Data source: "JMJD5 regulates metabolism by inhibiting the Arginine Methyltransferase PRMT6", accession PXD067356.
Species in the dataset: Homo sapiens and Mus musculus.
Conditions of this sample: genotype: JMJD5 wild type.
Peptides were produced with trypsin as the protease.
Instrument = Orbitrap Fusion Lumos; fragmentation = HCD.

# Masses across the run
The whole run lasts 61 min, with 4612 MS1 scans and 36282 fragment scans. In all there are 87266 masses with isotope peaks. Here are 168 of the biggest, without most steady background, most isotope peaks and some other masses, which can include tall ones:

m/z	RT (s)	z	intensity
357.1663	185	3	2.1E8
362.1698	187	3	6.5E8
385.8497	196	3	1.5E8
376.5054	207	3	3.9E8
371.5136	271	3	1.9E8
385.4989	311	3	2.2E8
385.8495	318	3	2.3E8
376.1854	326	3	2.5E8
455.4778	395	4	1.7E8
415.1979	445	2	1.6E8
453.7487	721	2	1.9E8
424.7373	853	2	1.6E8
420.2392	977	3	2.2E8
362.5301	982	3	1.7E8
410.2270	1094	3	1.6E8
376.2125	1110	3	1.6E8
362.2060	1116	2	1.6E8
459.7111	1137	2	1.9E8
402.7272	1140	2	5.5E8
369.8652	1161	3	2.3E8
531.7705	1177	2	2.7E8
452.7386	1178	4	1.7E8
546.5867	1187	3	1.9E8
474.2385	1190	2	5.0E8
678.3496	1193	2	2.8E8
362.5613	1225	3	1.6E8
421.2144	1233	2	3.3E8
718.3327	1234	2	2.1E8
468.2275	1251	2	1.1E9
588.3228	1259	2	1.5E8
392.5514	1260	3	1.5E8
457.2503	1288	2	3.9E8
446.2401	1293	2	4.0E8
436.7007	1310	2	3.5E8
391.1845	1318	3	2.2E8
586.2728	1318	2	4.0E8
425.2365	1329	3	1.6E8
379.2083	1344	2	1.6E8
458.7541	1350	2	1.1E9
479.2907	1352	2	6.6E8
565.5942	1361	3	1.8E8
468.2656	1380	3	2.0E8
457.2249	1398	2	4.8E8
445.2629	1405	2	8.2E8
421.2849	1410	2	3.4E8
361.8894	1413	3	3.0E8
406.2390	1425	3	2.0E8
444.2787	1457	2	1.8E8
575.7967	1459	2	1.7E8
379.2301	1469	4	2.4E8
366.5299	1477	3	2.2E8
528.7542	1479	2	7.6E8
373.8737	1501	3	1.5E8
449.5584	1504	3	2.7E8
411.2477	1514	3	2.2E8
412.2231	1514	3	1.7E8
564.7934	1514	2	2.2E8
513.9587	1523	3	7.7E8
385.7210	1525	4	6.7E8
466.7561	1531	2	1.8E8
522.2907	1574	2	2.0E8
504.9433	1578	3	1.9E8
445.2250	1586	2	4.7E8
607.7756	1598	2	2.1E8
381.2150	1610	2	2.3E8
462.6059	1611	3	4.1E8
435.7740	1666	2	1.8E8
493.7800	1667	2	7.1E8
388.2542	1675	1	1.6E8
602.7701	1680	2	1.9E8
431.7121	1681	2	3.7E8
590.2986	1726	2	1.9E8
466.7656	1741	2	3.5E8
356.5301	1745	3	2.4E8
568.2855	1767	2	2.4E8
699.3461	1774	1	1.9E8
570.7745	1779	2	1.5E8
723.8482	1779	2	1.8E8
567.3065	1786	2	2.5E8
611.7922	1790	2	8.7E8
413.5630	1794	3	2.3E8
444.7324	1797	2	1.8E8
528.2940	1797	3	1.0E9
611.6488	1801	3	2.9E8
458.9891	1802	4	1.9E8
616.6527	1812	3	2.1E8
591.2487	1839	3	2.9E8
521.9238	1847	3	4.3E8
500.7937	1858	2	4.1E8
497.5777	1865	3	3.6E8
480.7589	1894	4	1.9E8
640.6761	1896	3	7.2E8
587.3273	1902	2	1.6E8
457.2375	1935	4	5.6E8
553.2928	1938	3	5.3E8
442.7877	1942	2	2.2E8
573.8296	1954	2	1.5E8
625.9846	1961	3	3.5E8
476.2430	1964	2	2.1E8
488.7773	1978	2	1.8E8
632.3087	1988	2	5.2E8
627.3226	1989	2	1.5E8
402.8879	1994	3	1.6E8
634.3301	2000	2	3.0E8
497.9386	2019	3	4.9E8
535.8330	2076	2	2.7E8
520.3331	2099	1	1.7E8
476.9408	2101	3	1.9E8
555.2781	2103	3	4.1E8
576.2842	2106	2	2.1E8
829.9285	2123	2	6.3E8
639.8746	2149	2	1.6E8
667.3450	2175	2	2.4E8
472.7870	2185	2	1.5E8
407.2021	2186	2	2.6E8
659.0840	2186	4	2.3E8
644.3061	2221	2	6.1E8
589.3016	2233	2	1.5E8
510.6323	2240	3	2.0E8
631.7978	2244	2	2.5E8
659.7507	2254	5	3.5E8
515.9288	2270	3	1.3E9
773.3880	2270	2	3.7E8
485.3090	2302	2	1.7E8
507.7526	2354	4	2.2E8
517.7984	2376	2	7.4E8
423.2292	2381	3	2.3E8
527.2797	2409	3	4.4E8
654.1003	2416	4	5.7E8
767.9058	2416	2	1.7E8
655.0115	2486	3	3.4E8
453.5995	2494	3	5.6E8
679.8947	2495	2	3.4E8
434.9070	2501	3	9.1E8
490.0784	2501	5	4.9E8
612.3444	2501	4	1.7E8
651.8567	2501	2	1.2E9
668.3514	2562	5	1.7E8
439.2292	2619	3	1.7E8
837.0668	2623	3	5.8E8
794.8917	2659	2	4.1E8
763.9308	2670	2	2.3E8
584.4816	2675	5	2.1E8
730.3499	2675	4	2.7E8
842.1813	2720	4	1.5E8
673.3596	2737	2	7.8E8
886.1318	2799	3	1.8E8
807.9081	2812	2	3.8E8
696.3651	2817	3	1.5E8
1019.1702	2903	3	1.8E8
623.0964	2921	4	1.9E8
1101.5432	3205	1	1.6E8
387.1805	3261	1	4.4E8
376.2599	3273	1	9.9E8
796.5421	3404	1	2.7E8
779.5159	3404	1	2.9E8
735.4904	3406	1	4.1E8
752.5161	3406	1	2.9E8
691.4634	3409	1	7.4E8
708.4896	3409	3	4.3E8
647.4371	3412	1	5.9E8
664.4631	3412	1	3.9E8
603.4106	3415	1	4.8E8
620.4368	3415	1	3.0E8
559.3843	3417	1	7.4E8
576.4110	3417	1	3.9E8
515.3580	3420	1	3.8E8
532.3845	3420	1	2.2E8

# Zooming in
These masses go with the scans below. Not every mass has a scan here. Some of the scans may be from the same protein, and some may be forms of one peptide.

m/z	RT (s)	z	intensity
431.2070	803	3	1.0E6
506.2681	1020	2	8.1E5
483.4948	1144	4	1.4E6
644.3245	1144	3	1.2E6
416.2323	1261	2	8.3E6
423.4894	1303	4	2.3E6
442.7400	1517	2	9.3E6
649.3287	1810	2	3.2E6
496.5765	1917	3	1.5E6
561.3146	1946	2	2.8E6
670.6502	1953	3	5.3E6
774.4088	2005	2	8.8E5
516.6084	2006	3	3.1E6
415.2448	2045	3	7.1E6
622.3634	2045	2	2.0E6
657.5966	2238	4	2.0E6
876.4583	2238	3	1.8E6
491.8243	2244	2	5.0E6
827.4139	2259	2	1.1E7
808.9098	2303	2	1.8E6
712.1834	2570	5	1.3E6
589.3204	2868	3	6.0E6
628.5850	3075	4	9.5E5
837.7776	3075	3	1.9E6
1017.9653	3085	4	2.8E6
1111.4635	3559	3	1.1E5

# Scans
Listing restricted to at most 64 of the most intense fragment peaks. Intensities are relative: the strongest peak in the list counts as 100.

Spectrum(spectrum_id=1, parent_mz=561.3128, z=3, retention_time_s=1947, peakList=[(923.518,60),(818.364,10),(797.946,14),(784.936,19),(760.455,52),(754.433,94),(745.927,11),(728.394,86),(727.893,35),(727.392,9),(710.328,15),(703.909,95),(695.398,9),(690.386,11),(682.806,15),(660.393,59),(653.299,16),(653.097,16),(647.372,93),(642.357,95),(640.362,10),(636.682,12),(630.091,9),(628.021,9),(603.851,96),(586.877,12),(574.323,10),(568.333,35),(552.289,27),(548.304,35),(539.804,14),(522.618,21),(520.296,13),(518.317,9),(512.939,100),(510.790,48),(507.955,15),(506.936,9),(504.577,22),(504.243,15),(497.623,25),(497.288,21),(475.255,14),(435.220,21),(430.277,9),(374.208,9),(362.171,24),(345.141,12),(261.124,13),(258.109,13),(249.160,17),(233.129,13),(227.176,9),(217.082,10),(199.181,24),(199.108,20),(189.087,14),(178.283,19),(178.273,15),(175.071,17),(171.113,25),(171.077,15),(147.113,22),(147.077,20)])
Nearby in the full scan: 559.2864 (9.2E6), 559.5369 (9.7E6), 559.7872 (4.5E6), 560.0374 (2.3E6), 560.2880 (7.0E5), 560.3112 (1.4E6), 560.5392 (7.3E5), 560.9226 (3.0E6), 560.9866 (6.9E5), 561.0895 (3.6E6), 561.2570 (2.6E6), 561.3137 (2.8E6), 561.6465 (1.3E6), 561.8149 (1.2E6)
Suggested sequence: SSTSLAFESRLSRLK
Chance of being right: 99%
Peak identities: y1 = 147.113, y7++ = 430.277, y9++ = 568.333, y10++ = 603.851, y11++ = 660.393, y12++ = 703.909, y13++ = 754.433, y14++ = 797.946, b2 = 175.071, y12-NH3++ = 695.398, y13-NH3++ = 745.927, b3-H2O = 258.109, b4-H2O = 345.141, a2 = 147.077
Probably mixed in: TPYIVLSGSGK (2+), giving b2 = 199.108, b3 = 362.171, y5 = 435.220, b4 = 475.255, y6 = 548.304, b5 = 574.323, y7 = 647.372, y8 = 760.455, y9 = 923.518

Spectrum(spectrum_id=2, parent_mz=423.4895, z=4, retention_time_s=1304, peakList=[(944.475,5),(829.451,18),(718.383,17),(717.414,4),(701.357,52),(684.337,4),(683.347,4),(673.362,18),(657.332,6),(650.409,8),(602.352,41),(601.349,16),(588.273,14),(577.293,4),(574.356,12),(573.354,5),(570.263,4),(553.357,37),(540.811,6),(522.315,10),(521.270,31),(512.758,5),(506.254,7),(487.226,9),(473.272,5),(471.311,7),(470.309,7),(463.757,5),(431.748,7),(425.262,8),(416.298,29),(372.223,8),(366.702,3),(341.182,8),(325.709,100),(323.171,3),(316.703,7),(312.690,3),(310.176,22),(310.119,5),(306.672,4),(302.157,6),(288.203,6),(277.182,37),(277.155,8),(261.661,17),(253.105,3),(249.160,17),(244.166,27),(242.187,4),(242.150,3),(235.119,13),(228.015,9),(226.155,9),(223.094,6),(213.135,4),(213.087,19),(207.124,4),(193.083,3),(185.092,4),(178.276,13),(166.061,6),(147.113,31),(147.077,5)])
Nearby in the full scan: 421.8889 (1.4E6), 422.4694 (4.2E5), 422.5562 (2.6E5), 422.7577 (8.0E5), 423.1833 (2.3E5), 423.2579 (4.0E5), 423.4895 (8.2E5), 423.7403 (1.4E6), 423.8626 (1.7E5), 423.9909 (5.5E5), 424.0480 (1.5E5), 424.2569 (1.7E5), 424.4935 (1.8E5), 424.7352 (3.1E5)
Suggested sequence: (+43.01)-GRTETLKPDPHLRK
Chance of being right: 80%
Next best: other, probability 20%
Peak identities: y1 = 147.113, y3 = 416.298, y4 = 553.357, y4++ = 277.182, y5 = 650.409, y5++ = 325.709, y7++ = 431.748, b4 = 487.226, b5 = 588.273, b6 = 701.357, b7 = 829.451, b7+++ = 277.155, b8++ = 463.757, b9++ = 521.270, b5-H2O = 570.263, b6-H2O = 683.347, b6-NH3 = 684.337, b9-NH3++ = 512.758, a6 = 673.362, PD-CO internal = 185.092, PH-CO internal = 207.124, PD internal = 213.087, KP internal = 226.155, PH internal = 235.119, LK internal = 242.187, KPD internal = 341.182

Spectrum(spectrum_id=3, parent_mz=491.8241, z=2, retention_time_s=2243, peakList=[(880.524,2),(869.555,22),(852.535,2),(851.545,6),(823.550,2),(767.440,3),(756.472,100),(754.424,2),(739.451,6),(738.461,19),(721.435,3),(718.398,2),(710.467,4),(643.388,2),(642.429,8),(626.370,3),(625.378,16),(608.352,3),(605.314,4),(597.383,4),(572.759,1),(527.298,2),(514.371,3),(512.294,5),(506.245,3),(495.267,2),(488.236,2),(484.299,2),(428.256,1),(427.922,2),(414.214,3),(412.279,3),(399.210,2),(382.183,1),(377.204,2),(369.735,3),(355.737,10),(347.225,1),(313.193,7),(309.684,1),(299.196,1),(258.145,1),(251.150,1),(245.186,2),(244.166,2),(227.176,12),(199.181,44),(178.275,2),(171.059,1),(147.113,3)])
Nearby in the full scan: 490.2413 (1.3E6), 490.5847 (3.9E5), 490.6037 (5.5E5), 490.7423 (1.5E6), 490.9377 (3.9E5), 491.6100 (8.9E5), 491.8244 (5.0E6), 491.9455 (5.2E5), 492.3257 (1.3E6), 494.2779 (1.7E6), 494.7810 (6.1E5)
Suggested sequence: IINQRLIL
Chance of being right: 99%
Peak identities: y2 = 245.186, y4 = 514.371, y5 = 642.429, y6 = 756.472, y7 = 869.555, b2 = 227.176, b5 = 625.378, b5++ = 313.193, b6 = 738.461, b6++ = 369.735, b7 = 851.545, y6-NH3 = 739.451, y7-NH3 = 852.535, b5-NH3 = 608.352, b6-NH3 = 721.435, a2 = 199.181, a5 = 597.383, a6 = 710.467, a7 = 823.550, NQR internal = 399.210, INQR internal = 512.294

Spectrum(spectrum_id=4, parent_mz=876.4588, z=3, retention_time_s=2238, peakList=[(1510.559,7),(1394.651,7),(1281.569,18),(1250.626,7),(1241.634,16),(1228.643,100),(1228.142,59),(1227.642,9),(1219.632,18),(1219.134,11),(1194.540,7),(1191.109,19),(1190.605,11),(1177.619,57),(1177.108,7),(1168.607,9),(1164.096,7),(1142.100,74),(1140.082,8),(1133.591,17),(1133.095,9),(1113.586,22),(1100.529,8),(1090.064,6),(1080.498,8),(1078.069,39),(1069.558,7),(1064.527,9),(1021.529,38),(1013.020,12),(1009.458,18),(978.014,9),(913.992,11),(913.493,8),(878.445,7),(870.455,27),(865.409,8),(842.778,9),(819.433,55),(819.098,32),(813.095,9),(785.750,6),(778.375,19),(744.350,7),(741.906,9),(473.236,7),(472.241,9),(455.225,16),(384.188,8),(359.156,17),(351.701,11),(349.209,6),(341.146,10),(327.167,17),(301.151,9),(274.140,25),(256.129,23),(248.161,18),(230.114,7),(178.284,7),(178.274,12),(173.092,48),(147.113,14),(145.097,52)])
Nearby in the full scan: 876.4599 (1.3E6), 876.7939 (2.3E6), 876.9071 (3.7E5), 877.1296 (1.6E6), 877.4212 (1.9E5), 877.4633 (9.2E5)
Suggested sequence: TATAGAISELTESRLRSGTGAFTTTK
Chance of being right: 90%
Peak identities: y1 = 147.113, y2 = 248.161, y3 = 349.209, y14++ = 741.906, y17++ = 913.493, y18++ = 978.014, y19++ = 1021.529, y20++ = 1078.069, y21++ = 1113.586, y22++ = 1142.100, y23++ = 1177.619, y24++ = 1228.142, y24+++ = 819.098, y25+++ = 842.778, b2 = 173.092, b3 = 274.140, b6 = 473.236, b23++ = 1140.082, b24++ = 1190.605, y19-NH3++ = 1013.020, y20-NH3++ = 1069.558, y22-H2O++ = 1133.095, y22-NH3++ = 1133.591, y23-H2O++ = 1168.607, y24-H2O++ = 1219.134, y24-NH3++ = 1219.632, b3-H2O = 256.129, b4-H2O = 327.167, b5-H2O = 384.188, b6-H2O = 455.225, a2 = 145.097, precursor-H2O+++ = 870.455, TAG internal = 230.114, ATAG internal = 301.151, y24+++ 13C = 819.433, y17++ 13C = 913.992, b24++ 13C = 1191.109, y24++ 13C = 1228.643

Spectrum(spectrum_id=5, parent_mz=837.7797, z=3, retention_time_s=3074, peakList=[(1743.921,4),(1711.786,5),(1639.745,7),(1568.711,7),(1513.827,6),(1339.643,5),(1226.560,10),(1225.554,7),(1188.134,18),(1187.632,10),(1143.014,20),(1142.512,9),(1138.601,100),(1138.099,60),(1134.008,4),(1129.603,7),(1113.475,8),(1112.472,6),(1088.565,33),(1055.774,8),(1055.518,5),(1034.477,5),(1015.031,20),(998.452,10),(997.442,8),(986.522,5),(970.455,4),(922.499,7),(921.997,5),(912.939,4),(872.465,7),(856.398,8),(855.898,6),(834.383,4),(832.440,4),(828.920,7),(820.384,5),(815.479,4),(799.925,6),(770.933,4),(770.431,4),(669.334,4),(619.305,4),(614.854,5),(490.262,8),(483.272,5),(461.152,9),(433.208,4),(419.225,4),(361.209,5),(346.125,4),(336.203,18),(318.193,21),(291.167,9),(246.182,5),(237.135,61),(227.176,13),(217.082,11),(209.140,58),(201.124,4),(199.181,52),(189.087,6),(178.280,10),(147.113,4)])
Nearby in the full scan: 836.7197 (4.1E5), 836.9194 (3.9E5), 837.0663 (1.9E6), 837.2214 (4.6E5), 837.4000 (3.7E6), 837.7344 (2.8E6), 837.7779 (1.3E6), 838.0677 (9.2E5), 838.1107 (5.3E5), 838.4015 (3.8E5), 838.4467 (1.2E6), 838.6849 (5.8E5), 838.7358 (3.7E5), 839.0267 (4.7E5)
Suggested sequence: HVVFGEVTEGLDVLRQIEAQGSK
Chance of being right: 99%
Peak identities: y1 = 147.113, y3 = 291.167, y4 = 419.225, y5 = 490.262, y6 = 619.305, y11++ = 614.854, y14 = 1513.827, y16 = 1743.921, y16++ = 872.465, y17++ = 921.997, y18++ = 986.522, y19++ = 1015.031, y20++ = 1088.565, y21++ = 1138.099, y22++ = 1187.632, b2 = 237.135, b3 = 336.203, b4 = 483.272, b6 = 669.334, b10 = 1055.518, b3-H2O = 318.193, a2 = 209.140, VT internal = 201.124, VFGE internal = 433.208, y17++ 13C = 922.499, y21++ 13C = 1138.601, y22++ 13C = 1188.134

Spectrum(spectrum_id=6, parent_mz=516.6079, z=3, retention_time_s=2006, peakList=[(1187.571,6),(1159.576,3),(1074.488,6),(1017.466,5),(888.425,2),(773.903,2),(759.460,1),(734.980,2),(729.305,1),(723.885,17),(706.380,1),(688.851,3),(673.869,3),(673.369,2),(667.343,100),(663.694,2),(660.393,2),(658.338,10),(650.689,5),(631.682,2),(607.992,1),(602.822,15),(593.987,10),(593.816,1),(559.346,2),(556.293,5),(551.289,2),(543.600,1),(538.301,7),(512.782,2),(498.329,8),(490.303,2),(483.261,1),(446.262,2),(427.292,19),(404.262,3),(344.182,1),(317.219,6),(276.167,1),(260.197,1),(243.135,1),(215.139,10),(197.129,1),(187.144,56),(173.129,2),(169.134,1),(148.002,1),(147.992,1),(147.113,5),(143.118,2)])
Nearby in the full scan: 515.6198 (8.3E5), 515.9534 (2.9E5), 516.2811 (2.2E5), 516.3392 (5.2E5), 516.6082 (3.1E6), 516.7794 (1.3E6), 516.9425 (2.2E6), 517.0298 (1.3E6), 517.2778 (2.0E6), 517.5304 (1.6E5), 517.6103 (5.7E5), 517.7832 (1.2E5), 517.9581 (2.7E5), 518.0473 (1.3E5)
Suggested sequence: TLEEC(+57.02)RVTLEGLK
Chance of being right: 99%
Peak identities: y1 = 147.113, y2 = 260.197, y3 = 317.219, y4 = 446.262, y5 = 559.346, y6 = 660.393, y7 = 759.460, y9++ = 538.301, y10++ = 602.822, y11++ = 667.343, y12++ = 723.885, b2 = 215.139, b3 = 344.182, b7 = 888.425, y10-H2O++ = 593.816, y11-H2O++ = 658.338, b2-H2O = 197.129, a2 = 187.144, LE internal = 243.135

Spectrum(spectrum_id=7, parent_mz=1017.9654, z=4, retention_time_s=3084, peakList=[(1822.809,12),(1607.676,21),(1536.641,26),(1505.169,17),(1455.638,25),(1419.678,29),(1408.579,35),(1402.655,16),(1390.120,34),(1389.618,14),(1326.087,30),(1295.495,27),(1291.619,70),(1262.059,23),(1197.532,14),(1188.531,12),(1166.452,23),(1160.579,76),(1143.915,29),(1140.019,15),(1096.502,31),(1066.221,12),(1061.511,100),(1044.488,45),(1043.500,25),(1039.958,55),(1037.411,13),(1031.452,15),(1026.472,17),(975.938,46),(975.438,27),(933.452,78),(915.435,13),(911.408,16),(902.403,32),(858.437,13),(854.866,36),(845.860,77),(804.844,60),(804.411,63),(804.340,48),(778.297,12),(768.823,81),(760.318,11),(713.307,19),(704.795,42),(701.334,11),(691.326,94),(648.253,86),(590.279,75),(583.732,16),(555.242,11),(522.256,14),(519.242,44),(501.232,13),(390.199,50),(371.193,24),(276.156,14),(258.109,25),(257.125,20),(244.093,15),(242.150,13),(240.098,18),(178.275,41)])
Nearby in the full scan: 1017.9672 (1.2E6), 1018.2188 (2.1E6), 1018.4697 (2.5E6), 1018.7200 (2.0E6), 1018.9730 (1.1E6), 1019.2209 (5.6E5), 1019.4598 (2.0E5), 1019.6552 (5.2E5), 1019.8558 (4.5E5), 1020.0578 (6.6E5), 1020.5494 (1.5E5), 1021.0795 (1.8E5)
Suggested sequence: MEENHHSTAEELQATLQELSDQQQMVQELTAENEK
Chance of being right: 99%
Peak identities: y2 = 276.156, y3 = 390.199, y4 = 519.242, y5 = 590.279, y6 = 691.326, y7 = 804.411, y8 = 933.452, y9 = 1061.511, y10 = 1160.579, y11 = 1291.619, y12 = 1419.678, b6 = 778.297, b9 = 1037.411, b10 = 1166.452, b10++ = 583.732, b11 = 1295.495, b11++ = 648.253, b12 = 1408.579, b12++ = 704.795, b13 = 1536.641, b13++ = 768.823, b14 = 1607.676, b14++ = 804.340, b15++ = 854.866, b16++ = 911.408, b17++ = 975.438, b18++ = 1039.958, b19++ = 1096.502, b20++ = 1140.019, b21++ = 1197.532, b24++ = 1389.618, y4-H2O = 501.232, y8-H2O = 915.435, y9-H2O = 1043.500, y9-NH3 = 1044.488, y9-H2O++ = 522.256, y12-NH3 = 1402.655, y12-H2O++ = 701.334, b13-NH3++ = 760.318, b15-H2O++ = 845.860, b16-H2O++ = 902.403, b18-NH3++ = 1031.452, b21-H2O++ = 1188.531, QE-H2O internal = 240.098, LQ internal = 242.150, EN internal = 244.093, QQ internal = 257.125, QE internal = 258.109, ELQ internal = 371.193, b14++ 13C = 804.844, b17++ 13C = 975.938, b24++ 13C = 1390.120

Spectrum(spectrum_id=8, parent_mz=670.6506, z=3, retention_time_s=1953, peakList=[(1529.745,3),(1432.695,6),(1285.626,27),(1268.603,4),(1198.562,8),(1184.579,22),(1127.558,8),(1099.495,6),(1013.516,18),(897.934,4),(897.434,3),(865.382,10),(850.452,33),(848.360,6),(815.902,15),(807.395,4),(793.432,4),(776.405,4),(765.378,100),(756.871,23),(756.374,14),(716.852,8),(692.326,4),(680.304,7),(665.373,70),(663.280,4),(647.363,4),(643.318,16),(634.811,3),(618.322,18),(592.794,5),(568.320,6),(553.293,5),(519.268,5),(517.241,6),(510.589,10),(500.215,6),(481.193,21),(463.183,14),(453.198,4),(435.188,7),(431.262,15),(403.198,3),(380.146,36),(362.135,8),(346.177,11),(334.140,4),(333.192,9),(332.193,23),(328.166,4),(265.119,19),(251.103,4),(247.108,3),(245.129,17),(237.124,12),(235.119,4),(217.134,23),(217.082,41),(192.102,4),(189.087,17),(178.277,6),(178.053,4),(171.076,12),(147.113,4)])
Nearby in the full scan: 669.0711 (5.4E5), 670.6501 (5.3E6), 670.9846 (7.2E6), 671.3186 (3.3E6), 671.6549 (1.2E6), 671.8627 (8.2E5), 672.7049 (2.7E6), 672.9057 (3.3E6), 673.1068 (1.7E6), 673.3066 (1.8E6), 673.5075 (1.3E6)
Suggested sequence: TDYTPFTGNYGQPHVGQK
Chance of being right: 99%
Peak identities: y1 = 147.113, y3 = 332.193, y4 = 431.262, y5 = 568.320, y6 = 665.373, y6++ = 333.192, y7 = 793.432, y8 = 850.452, y9 = 1013.516, y10 = 1127.558, y11 = 1184.579, y11++ = 592.794, y12 = 1285.626, y12++ = 643.318, y13 = 1432.695, y13++ = 716.852, y14 = 1529.745, y14++ = 765.378, y15++ = 815.902, y16++ = 897.434, b2 = 217.082, b3 = 380.146, b4 = 481.193, y7-NH3 = 776.405, y12-NH3 = 1268.603, y12-NH3++ = 634.811, y14-H2O++ = 756.374, y14-NH3++ = 756.871, y15-NH3++ = 807.395, b3-H2O = 362.135, b4-H2O = 463.183, a2 = 189.087, a4 = 453.198, PF-CO internal = 217.134, PH internal = 235.119, YT-CO internal = 237.124, PF internal = 245.129, YT-H2O internal = 247.108, YT internal = 265.119, TPF-H2O internal = 328.166, TPF internal = 346.177, PFTG internal = 403.198, PFTGN internal = 517.241, PHVGQ internal = 519.268, PFTGNY internal = 680.304, y16++ 13C = 897.934

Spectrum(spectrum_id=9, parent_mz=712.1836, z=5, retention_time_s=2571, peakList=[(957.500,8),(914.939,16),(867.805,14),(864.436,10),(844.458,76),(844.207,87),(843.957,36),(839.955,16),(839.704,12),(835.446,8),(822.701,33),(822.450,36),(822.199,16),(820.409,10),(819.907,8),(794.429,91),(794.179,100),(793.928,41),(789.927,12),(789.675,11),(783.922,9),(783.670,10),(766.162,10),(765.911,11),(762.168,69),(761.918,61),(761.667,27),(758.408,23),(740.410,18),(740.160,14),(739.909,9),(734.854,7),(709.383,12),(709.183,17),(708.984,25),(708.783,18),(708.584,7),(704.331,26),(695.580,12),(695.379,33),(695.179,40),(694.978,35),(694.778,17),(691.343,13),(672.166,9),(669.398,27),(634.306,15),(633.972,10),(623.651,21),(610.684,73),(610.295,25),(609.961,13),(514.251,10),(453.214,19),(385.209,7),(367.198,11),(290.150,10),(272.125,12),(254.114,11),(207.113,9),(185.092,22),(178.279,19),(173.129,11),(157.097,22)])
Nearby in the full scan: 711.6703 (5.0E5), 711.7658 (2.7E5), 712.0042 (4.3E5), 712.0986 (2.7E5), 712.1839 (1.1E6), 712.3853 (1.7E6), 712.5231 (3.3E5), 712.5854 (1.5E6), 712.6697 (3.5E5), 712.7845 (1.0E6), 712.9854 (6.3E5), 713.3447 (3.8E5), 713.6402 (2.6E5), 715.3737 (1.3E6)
Suggested sequence: SPSLESLSRPPSLGFGDTRLLSASTRAWKPQSK
Chance of being right: 60%
Next best: other, probability 40%
Peak identities: y16+++ = 610.684, y32^5 = 694.778, b2 = 185.092, b3 = 272.125, b4 = 385.209, b5 = 514.251, b9 = 957.500, b17++ = 864.436, b3-H2O = 254.114, b4-H2O = 367.198, a2 = 157.097, precursor-H2O^5 = 708.584, precursor-NH3^5 = 708.783, y32^5 13C = 694.978, y32^5 13C2 = 695.179, y32^5 13C3 = 695.379, precursor-NH3^5 13C = 708.984, precursor-NH3^5 13C2 = 709.183, precursor-NH3^5 13C3 = 709.383

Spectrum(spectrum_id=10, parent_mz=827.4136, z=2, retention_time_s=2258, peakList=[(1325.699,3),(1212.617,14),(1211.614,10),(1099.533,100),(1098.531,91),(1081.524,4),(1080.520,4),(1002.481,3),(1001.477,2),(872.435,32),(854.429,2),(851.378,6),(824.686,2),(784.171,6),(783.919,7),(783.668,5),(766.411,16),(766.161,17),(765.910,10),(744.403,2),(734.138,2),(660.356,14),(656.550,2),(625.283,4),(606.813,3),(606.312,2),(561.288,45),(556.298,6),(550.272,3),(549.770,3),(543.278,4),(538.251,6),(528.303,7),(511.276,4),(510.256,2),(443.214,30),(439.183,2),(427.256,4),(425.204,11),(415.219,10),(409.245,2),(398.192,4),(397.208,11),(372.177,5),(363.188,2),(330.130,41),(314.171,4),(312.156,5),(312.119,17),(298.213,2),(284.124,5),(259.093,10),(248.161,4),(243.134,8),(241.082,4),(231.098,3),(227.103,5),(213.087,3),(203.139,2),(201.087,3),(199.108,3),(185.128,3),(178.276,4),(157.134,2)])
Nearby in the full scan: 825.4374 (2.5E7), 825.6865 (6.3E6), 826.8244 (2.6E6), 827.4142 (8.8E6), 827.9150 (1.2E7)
Suggested sequence: EEALLPEPDVPTDTK
Chance of being right: 99%
Peak identities: y2 = 248.161, y3 = 363.188, y5 = 561.288, y6 = 660.356, y8 = 872.435, y9 = 1001.477, y10 = 1098.531, y10++ = 549.770, y11 = 1211.614, y11++ = 606.312, b2 = 259.093, b3 = 330.130, b4 = 443.214, b5 = 556.298, y5-H2O = 543.278, y8-H2O = 854.429, y10-H2O = 1080.520, b2-H2O = 241.082, b3-H2O = 312.119, b4-H2O = 425.204, a2 = 231.098, a4 = 415.219, a5 = 528.303, AL-CO internal = 157.134, AL internal = 185.128, PT internal = 199.108, EA internal = 201.087, PD internal = 213.087, PE internal = 227.103, ALL internal = 298.213, PDV internal = 312.156, EAL internal = 314.171, EALL internal = 427.256, PEPD internal = 439.183, PDVPT internal = 510.256, PEPDV internal = 538.251, PDVPTD internal = 625.283, y10++ 13C = 550.272, y11++ 13C = 606.813, y9 13C = 1002.481, y10-H2O 13C = 1081.524, y10 13C = 1099.533, y11 13C = 1212.617

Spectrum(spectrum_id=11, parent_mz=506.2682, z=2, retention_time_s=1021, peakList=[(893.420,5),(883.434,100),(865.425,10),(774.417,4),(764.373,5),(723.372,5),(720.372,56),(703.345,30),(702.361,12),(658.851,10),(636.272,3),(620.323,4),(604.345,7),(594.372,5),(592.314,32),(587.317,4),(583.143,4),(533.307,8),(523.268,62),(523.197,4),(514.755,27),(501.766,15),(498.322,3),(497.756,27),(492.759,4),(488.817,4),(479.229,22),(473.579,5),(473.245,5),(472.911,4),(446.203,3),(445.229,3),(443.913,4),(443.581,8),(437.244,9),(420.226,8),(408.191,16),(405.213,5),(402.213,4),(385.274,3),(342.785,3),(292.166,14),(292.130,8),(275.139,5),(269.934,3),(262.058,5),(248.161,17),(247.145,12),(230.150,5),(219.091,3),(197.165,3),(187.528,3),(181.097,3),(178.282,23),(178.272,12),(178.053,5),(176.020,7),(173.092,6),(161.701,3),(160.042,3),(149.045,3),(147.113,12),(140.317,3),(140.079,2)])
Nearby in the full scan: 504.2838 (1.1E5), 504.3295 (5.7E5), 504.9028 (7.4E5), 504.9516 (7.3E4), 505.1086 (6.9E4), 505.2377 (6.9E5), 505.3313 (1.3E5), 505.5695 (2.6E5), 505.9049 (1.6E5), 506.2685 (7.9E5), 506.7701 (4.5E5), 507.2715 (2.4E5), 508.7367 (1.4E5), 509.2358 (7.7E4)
Suggested sequence: KYQLAC(+57.02)TK
Chance of being right: 99%
Peak identities: y1 = 147.113, y2 = 248.161, y3 = 408.191, y4 = 479.229, y5 = 592.314, y6 = 720.372, y7 = 883.434, b2 = 292.166, b3 = 420.226, b4 = 533.307, b5 = 604.345, b6 = 764.373, b7 = 865.425, y2-H2O = 230.150, y6-H2O = 702.361, y6-NH3 = 703.345, b2-NH3 = 275.139, b3-H2O = 402.213, b5-NH3 = 587.317, precursor-NH3++ = 497.756, YQ internal = 292.130, YQL internal = 405.213

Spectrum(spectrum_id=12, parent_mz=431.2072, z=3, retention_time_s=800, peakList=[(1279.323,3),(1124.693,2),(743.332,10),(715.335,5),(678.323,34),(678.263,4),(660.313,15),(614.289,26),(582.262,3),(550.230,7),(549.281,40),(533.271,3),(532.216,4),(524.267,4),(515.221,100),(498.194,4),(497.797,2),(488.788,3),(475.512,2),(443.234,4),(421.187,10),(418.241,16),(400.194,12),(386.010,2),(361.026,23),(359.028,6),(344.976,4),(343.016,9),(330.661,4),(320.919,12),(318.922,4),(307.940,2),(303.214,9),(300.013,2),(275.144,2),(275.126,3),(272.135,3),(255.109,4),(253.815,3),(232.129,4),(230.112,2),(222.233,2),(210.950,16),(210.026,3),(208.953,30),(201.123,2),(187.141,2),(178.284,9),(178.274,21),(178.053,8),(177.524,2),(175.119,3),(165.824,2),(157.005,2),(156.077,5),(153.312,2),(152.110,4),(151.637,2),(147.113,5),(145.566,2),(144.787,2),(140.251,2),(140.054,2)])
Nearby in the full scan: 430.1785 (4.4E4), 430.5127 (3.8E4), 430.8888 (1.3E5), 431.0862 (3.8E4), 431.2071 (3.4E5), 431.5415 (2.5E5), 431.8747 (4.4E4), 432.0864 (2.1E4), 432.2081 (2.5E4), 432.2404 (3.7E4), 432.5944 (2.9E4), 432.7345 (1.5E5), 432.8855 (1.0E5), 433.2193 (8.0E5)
Suggested sequence: DRAGDVEMDRK
Chance of being right: 99%
Peak identities: y1 = 147.113, y2 = 303.214, y2++ = 152.110, y3 = 418.241, y4 = 549.281, y4++ = 275.144, y5 = 678.323, b2 = 272.135, b4 = 400.194, b5 = 515.221, b6 = 614.289, b7 = 743.332, y5-H2O = 660.313, y5-H2O++ = 330.661, b2-NH3 = 255.109, b5-NH3 = 498.194, a7 = 715.335, EMDR internal = 532.216

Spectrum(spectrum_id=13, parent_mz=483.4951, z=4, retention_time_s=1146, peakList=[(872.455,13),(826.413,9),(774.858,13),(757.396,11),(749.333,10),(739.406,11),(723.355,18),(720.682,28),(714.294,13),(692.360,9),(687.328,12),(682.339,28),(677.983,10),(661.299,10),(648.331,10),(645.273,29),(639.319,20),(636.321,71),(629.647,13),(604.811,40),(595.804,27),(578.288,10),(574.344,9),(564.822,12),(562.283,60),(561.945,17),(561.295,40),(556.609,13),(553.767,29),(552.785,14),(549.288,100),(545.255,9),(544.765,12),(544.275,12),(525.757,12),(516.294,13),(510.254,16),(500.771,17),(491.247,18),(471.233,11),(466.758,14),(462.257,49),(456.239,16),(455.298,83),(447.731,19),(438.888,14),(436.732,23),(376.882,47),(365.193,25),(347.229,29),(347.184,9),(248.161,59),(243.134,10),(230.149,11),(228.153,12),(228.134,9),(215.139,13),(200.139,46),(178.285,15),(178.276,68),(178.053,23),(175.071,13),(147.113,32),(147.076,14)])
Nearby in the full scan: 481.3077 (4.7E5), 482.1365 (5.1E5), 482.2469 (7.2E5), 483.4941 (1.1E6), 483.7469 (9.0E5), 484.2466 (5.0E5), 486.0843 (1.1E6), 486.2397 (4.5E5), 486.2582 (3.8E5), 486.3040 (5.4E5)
Suggested sequence: NIHGNALRTSGSSSSDVTK
Chance of being right: 99%
Peak identities: y1 = 147.113, y2 = 248.161, y3 = 347.229, y4 = 462.257, y5 = 549.288, y6 = 636.321, y7 = 723.355, b2 = 228.134, b3 = 365.193, b11++ = 561.295, b12++ = 604.811, b13++ = 648.331, b17+++ = 561.945, y2-H2O = 230.149, b3-H2O = 347.184, b11-NH3++ = 552.785, b12-H2O++ = 595.804, b13-H2O++ = 639.319, a2 = 200.139, SS-CO internal = 147.076, SS internal = 175.071

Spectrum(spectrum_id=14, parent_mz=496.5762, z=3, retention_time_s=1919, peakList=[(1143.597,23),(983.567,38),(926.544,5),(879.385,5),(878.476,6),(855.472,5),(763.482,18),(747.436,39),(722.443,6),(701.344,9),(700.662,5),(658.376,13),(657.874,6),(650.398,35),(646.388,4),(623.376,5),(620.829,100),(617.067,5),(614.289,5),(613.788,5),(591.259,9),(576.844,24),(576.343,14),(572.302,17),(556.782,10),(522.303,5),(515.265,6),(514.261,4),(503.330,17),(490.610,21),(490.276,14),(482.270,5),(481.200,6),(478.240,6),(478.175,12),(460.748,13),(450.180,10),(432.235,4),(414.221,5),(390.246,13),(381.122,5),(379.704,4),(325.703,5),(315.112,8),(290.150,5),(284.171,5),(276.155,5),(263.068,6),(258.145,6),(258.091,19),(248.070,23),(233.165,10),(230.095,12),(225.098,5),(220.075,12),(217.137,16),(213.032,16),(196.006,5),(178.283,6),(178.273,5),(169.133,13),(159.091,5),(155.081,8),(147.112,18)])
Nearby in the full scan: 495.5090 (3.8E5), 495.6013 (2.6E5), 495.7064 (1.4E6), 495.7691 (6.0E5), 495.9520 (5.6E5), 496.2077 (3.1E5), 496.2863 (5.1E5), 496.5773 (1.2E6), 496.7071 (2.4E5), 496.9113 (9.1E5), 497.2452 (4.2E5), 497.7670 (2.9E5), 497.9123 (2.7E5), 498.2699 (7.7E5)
Suggested sequence: SC(+57.02)PC(+57.02)GYIFISRK
Chance of being right: 99%
Peak identities: y1 = 147.112, y3 = 390.246, y4 = 503.330, y5 = 650.398, y5++ = 325.703, y6 = 763.482, y7 = 926.544, y8 = 983.567, y9 = 1143.597, y9++ = 572.302, y10++ = 620.829, y10+++ = 414.221, b2 = 248.070, a2 = 220.075, C(+57.02)P-CO internal = 230.095, C(+57.02)P internal = 258.091, PC(+57.02)G internal = 315.112, C(+57.02)GY internal = 381.122, PC(+57.02)GY internal = 478.175, PC(+57.02)GYI internal = 591.259

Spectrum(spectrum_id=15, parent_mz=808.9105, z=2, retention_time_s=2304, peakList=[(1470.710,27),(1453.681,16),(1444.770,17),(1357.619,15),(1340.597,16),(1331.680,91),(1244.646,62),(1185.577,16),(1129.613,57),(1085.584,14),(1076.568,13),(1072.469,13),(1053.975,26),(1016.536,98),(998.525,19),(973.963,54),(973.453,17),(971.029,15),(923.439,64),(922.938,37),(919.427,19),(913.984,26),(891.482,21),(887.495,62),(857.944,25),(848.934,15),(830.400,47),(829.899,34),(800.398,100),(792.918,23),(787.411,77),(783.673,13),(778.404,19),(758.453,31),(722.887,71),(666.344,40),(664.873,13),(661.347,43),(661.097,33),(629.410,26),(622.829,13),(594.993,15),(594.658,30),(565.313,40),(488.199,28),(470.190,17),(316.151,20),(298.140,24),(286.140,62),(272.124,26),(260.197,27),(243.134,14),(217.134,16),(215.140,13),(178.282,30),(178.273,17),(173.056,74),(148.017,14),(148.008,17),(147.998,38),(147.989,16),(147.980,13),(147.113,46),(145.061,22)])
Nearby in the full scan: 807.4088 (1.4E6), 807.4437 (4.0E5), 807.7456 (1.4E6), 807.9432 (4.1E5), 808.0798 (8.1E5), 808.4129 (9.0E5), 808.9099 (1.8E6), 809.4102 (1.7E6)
Suggested sequence: (+43.01)-ELSDLEEENRVLK
Chance of being right: 90%
Peak identities: y1 = 147.113, y2 = 260.197, y5 = 629.410, y6 = 758.453, y7 = 887.495, y8 = 1016.536, y9 = 1129.613, y9++ = 565.313, y10 = 1244.646, y10++ = 622.829, y11 = 1331.680, y11++ = 666.344, y12 = 1444.770, y12++ = 722.887, b1 = 173.056, b2 = 286.140, b4 = 488.199, b11 = 1357.619, b12 = 1470.710, y8-H2O = 998.525, b4-H2O = 470.190, b11-NH3 = 1340.597, b12-NH3 = 1453.681, a1 = 145.061, precursor-NH3++ = 800.398, LE-CO internal = 215.140, LE internal = 243.134, LSD-H2O internal = 298.140, LSD internal = 316.151

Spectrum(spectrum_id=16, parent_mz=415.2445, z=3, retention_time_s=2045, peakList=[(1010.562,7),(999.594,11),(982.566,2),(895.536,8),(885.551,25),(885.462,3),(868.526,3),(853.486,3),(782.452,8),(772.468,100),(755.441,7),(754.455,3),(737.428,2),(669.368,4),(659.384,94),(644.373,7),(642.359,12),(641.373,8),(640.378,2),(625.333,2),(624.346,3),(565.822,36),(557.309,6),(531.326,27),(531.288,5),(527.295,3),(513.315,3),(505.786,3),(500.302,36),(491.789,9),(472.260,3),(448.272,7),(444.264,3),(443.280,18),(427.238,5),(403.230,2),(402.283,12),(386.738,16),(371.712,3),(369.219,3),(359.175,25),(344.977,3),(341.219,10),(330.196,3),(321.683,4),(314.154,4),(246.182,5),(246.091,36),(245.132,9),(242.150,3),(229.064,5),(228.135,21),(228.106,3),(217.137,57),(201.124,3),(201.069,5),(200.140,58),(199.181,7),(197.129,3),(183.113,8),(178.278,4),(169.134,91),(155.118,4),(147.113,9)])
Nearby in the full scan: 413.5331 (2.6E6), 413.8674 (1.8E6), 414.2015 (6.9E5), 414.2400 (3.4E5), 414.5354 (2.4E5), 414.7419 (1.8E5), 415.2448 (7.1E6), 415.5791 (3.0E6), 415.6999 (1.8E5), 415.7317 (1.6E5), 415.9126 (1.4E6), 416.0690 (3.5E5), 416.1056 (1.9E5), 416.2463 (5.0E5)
Suggested sequence: LMNLLQERVK
Chance of being right: 99%
Peak identities: y1 = 147.113, y2 = 246.182, y3 = 402.283, y4 = 531.326, y5 = 659.384, y5++ = 330.196, y6 = 772.468, y6++ = 386.738, y7 = 885.551, y7++ = 443.280, y8 = 999.594, y8++ = 500.302, y9++ = 565.822, b2 = 245.132, b3 = 359.175, b4 = 472.260, y4-H2O = 513.315, y5-H2O = 641.373, y5-NH3 = 642.359, y5-NH3++ = 321.683, y6-H2O = 754.455, y6-NH3 = 755.441, y7-NH3 = 868.526, y8-NH3 = 982.566, y8-NH3++ = 491.789, y9-NH3++ = 557.309, a2 = 217.137, a4 = 444.264, NL-CO internal = 200.140, NL internal = 228.135, LQ internal = 242.150, MN internal = 246.091, NLL internal = 341.219, LQER internal = 527.295

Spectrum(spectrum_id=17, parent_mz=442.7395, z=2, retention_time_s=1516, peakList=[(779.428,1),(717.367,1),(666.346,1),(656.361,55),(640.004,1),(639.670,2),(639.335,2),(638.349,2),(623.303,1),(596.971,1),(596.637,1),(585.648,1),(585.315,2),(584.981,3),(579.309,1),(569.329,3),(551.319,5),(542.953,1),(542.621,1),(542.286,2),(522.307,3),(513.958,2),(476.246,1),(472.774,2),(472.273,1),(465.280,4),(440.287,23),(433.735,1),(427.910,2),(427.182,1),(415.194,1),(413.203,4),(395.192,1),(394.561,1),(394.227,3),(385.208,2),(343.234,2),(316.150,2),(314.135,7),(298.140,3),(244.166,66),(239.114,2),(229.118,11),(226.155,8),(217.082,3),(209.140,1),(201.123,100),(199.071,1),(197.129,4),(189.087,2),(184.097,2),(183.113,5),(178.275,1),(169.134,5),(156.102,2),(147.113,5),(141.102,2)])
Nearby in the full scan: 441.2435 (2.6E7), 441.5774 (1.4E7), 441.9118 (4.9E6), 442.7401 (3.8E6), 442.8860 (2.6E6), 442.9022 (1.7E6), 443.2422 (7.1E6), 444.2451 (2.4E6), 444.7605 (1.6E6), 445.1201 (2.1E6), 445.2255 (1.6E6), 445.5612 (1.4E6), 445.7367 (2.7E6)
Suggested sequence: DLSEPVPK
Chance of being right: 99%
Peak identities: y1 = 147.113, y2 = 244.166, y3 = 343.234, y4 = 440.287, y5 = 569.329, y6 = 656.361, b2 = 229.118, b3 = 316.150, y2-H2O = 226.155, y5-H2O = 551.319, y6-H2O = 638.349, y6-NH3 = 639.335, b3-H2O = 298.140, b4-H2O = 427.182, b6-H2O = 623.303, a2 = 201.123, precursor-H2O++ = 433.735, PV-CO internal = 169.134, SE-CO internal = 189.087, PV internal = 197.129, SE-H2O internal = 199.071, SE internal = 217.082, SEP internal = 314.135, SEPV internal = 413.203

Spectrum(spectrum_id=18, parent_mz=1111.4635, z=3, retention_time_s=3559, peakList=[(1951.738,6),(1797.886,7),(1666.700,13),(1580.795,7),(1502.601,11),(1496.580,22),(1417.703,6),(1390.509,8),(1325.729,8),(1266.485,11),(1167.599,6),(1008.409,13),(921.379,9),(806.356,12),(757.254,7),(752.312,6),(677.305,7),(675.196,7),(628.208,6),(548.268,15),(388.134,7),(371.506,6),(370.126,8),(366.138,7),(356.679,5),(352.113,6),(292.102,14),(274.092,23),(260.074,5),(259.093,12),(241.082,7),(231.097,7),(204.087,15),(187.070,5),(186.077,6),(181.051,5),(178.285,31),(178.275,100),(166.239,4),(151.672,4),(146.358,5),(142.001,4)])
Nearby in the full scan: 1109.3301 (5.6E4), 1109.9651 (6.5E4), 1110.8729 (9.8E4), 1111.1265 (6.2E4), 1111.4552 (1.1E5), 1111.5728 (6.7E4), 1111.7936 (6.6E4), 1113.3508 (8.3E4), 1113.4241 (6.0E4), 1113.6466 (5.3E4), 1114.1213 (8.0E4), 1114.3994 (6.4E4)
Suggested sequence: unidentified

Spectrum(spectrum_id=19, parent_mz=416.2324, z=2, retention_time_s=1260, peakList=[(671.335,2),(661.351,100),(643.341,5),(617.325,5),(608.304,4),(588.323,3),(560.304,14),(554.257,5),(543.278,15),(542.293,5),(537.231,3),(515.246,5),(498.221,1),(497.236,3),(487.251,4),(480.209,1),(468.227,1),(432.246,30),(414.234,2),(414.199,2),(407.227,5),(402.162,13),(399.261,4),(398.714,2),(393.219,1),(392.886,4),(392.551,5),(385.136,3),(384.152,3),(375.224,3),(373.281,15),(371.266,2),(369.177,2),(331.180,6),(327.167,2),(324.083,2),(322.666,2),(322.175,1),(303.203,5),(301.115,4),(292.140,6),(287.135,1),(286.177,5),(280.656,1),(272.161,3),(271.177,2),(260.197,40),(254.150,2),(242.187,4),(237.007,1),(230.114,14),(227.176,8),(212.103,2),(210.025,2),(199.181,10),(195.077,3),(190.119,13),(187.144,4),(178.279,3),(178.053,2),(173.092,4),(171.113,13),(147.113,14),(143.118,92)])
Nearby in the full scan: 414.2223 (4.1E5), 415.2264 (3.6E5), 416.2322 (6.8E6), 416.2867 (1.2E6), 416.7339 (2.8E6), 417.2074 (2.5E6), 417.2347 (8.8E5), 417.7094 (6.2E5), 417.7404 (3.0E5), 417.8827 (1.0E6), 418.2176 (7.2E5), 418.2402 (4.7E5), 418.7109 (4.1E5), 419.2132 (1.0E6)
Suggested sequence: GITQGDLK
Chance of being right: 98%
Peak identities: y1 = 147.113, y2 = 260.197, y3 = 375.224, y4 = 432.246, y5 = 560.304, y5++ = 280.656, y6 = 661.351, y6++ = 331.180, b2 = 171.113, b3 = 272.161, y2-H2O = 242.187, y4-H2O = 414.234, y5-H2O = 542.293, y5-NH3 = 543.278, y6-H2O = 643.341, y6-H2O++ = 322.175, y6-NH3++ = 322.666, b3-H2O = 254.150, b6-H2O = 554.257, a2 = 143.118, precursor-H2O++ = 407.227, TQ-H2O internal = 212.103, TQ internal = 230.114, TQG internal = 287.135, QGD internal = 301.115, TQGD internal = 402.162, QGDL internal = 414.199

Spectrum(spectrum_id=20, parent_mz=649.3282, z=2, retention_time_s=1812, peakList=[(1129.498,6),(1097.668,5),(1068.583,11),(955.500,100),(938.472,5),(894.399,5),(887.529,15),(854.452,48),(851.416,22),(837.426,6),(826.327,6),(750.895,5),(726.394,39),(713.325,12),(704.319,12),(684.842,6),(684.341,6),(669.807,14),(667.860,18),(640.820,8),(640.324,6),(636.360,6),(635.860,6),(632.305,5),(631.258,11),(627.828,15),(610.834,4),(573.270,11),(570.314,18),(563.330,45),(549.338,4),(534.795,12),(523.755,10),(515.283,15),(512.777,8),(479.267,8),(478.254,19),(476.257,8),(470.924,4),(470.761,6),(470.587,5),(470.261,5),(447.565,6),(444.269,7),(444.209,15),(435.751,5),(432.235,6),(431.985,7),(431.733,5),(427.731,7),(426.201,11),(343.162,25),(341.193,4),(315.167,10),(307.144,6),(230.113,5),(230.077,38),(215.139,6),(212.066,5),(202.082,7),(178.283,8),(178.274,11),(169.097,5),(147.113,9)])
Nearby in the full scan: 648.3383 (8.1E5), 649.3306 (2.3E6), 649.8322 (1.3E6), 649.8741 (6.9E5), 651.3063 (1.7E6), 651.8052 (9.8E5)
Suggested sequence: (+43.01)-DALTQYPRYK
Chance of being right: 85%
Next best: other, probability 15%
Peak identities: y1 = 147.113, y4 = 563.330, y5 = 726.394, y6 = 854.452, y6++ = 427.731, y7 = 955.500, y7++ = 478.254, y8 = 1068.583, y8++ = 534.795, y9++ = 570.314, b2 = 230.077, b3 = 343.162, b4 = 444.209, y6-NH3 = 837.426, y7-NH3 = 938.472, b2-H2O = 212.066, b4-H2O = 426.201, a2 = 202.082, a3 = 315.167, precursor-H2O++ = 640.324, precursor-NH3++ = 640.820, LT internal = 215.139, TQ internal = 230.113

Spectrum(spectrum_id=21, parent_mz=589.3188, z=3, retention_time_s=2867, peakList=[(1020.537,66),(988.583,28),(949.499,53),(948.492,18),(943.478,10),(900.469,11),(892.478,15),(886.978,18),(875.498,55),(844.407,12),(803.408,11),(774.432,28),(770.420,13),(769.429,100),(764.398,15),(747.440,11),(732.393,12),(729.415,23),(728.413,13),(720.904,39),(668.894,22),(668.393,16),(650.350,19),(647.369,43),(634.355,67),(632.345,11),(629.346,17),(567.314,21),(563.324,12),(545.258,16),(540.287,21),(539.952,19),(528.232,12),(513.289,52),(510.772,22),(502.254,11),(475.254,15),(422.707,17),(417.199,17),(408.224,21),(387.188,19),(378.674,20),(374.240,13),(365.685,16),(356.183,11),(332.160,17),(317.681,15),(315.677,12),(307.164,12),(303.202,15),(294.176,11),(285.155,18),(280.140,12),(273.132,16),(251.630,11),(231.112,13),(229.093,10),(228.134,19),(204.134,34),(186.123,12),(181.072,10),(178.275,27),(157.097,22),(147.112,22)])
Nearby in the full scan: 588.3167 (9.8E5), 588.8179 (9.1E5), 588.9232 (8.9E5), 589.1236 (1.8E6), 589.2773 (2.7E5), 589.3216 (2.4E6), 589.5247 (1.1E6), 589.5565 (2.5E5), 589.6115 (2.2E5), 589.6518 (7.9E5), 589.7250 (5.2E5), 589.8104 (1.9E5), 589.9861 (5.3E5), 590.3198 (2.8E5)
Suggested sequence: GGNPFLFRQVLENFK
Chance of being right: 90%
Peak identities: y1 = 147.112, y3 = 408.224, y5 = 650.350, y10++ = 647.369, y11++ = 720.904, y12++ = 769.429, y12+++ = 513.289, b3 = 229.093, y5-H2O = 632.345, y6-NH3 = 732.393

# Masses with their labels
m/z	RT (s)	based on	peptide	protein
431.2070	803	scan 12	DRAGDVEMDRK	BACH2
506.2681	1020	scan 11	KYQLAC(+57.02)TK	BACH2
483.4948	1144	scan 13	NIHGNALRTSGSSSSDVTK	SPECC1
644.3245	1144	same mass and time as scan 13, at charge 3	NIHGNALRTSGSSSSDVTK	SPECC1
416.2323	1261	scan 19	GITQGDLK	BACH2
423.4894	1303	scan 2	(+43.01)-GRTETLKPDPHLRK (uncertain)	SPECC1, if the peptide is right
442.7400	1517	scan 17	DLSEPVPK	BACH2
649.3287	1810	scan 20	(+43.01)-DALTQYPRYK	BACH2
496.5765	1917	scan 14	SC(+57.02)PC(+57.02)GYIFISRK	C16orf87 (or a close relative)
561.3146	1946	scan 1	SSTSLAFESRLSRLK	SPECC1
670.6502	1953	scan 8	TDYTPFTGNYGQPHVGQK	BACH2
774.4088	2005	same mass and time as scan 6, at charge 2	TLEEC(+57.02)RVTLEGLK	SPECC1
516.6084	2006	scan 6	TLEEC(+57.02)RVTLEGLK	SPECC1
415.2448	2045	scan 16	LMNLLQERVK	SPECC1
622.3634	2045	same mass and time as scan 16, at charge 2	LMNLLQERVK	SPECC1
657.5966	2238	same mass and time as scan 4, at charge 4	TATAGAISELTESRLRSGTGAFTTTK	SPECC1
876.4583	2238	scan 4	TATAGAISELTESRLRSGTGAFTTTK	SPECC1
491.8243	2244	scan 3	IINQRLIL	C16orf87 (or a close relative)
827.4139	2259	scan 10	EEALLPEPDVPTDTK	BACH2
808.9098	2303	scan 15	(+43.01)-ELSDLEEENRVLK	SPECC1
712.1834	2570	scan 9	SPSLESLSRPPSLGFGDTRLLSASTRAWKPQSK (uncertain)	SPECC1, if the peptide is right
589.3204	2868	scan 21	GGNPFLFRQVLENFK	C17orf75
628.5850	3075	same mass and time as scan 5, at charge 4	HVVFGEVTEGLDVLRQIEAQGSK	PPIE
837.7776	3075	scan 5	HVVFGEVTEGLDVLRQIEAQGSK	PPIE
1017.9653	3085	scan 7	MEENHHSTAEELQATLQELSDQQQMVQELTAENEK	SPECC1
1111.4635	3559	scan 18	unassigned	-

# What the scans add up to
- Scans 1, 4, 6, 7, 13, 15 and 16: 7 peptides of Cytospin-B (SPECC1, Q5M775). These scans cover residues 37-51, 76-101, 239-251, 303-321, 380-414, 443-452 and 536-548 of its 1068 residues. Scans 2 and 9 may belong here too.
- Scans 3 and 14: 2 peptides of UPF0547 protein C16orf87 (C16orf87, Q6PH81). These scans cover residues 29-40 and 147-154 of its 154 residues. Each could also come from a close relative.
- Scans 8, 10, 11, 12, 17, 19 and 20: 7 peptides of Transcription regulator protein BACH2 (BACH2, Q9BYV9). These scans cover residues 203-217, 223-240, 302-312, 375-400 and 457-464 of its 841 residues.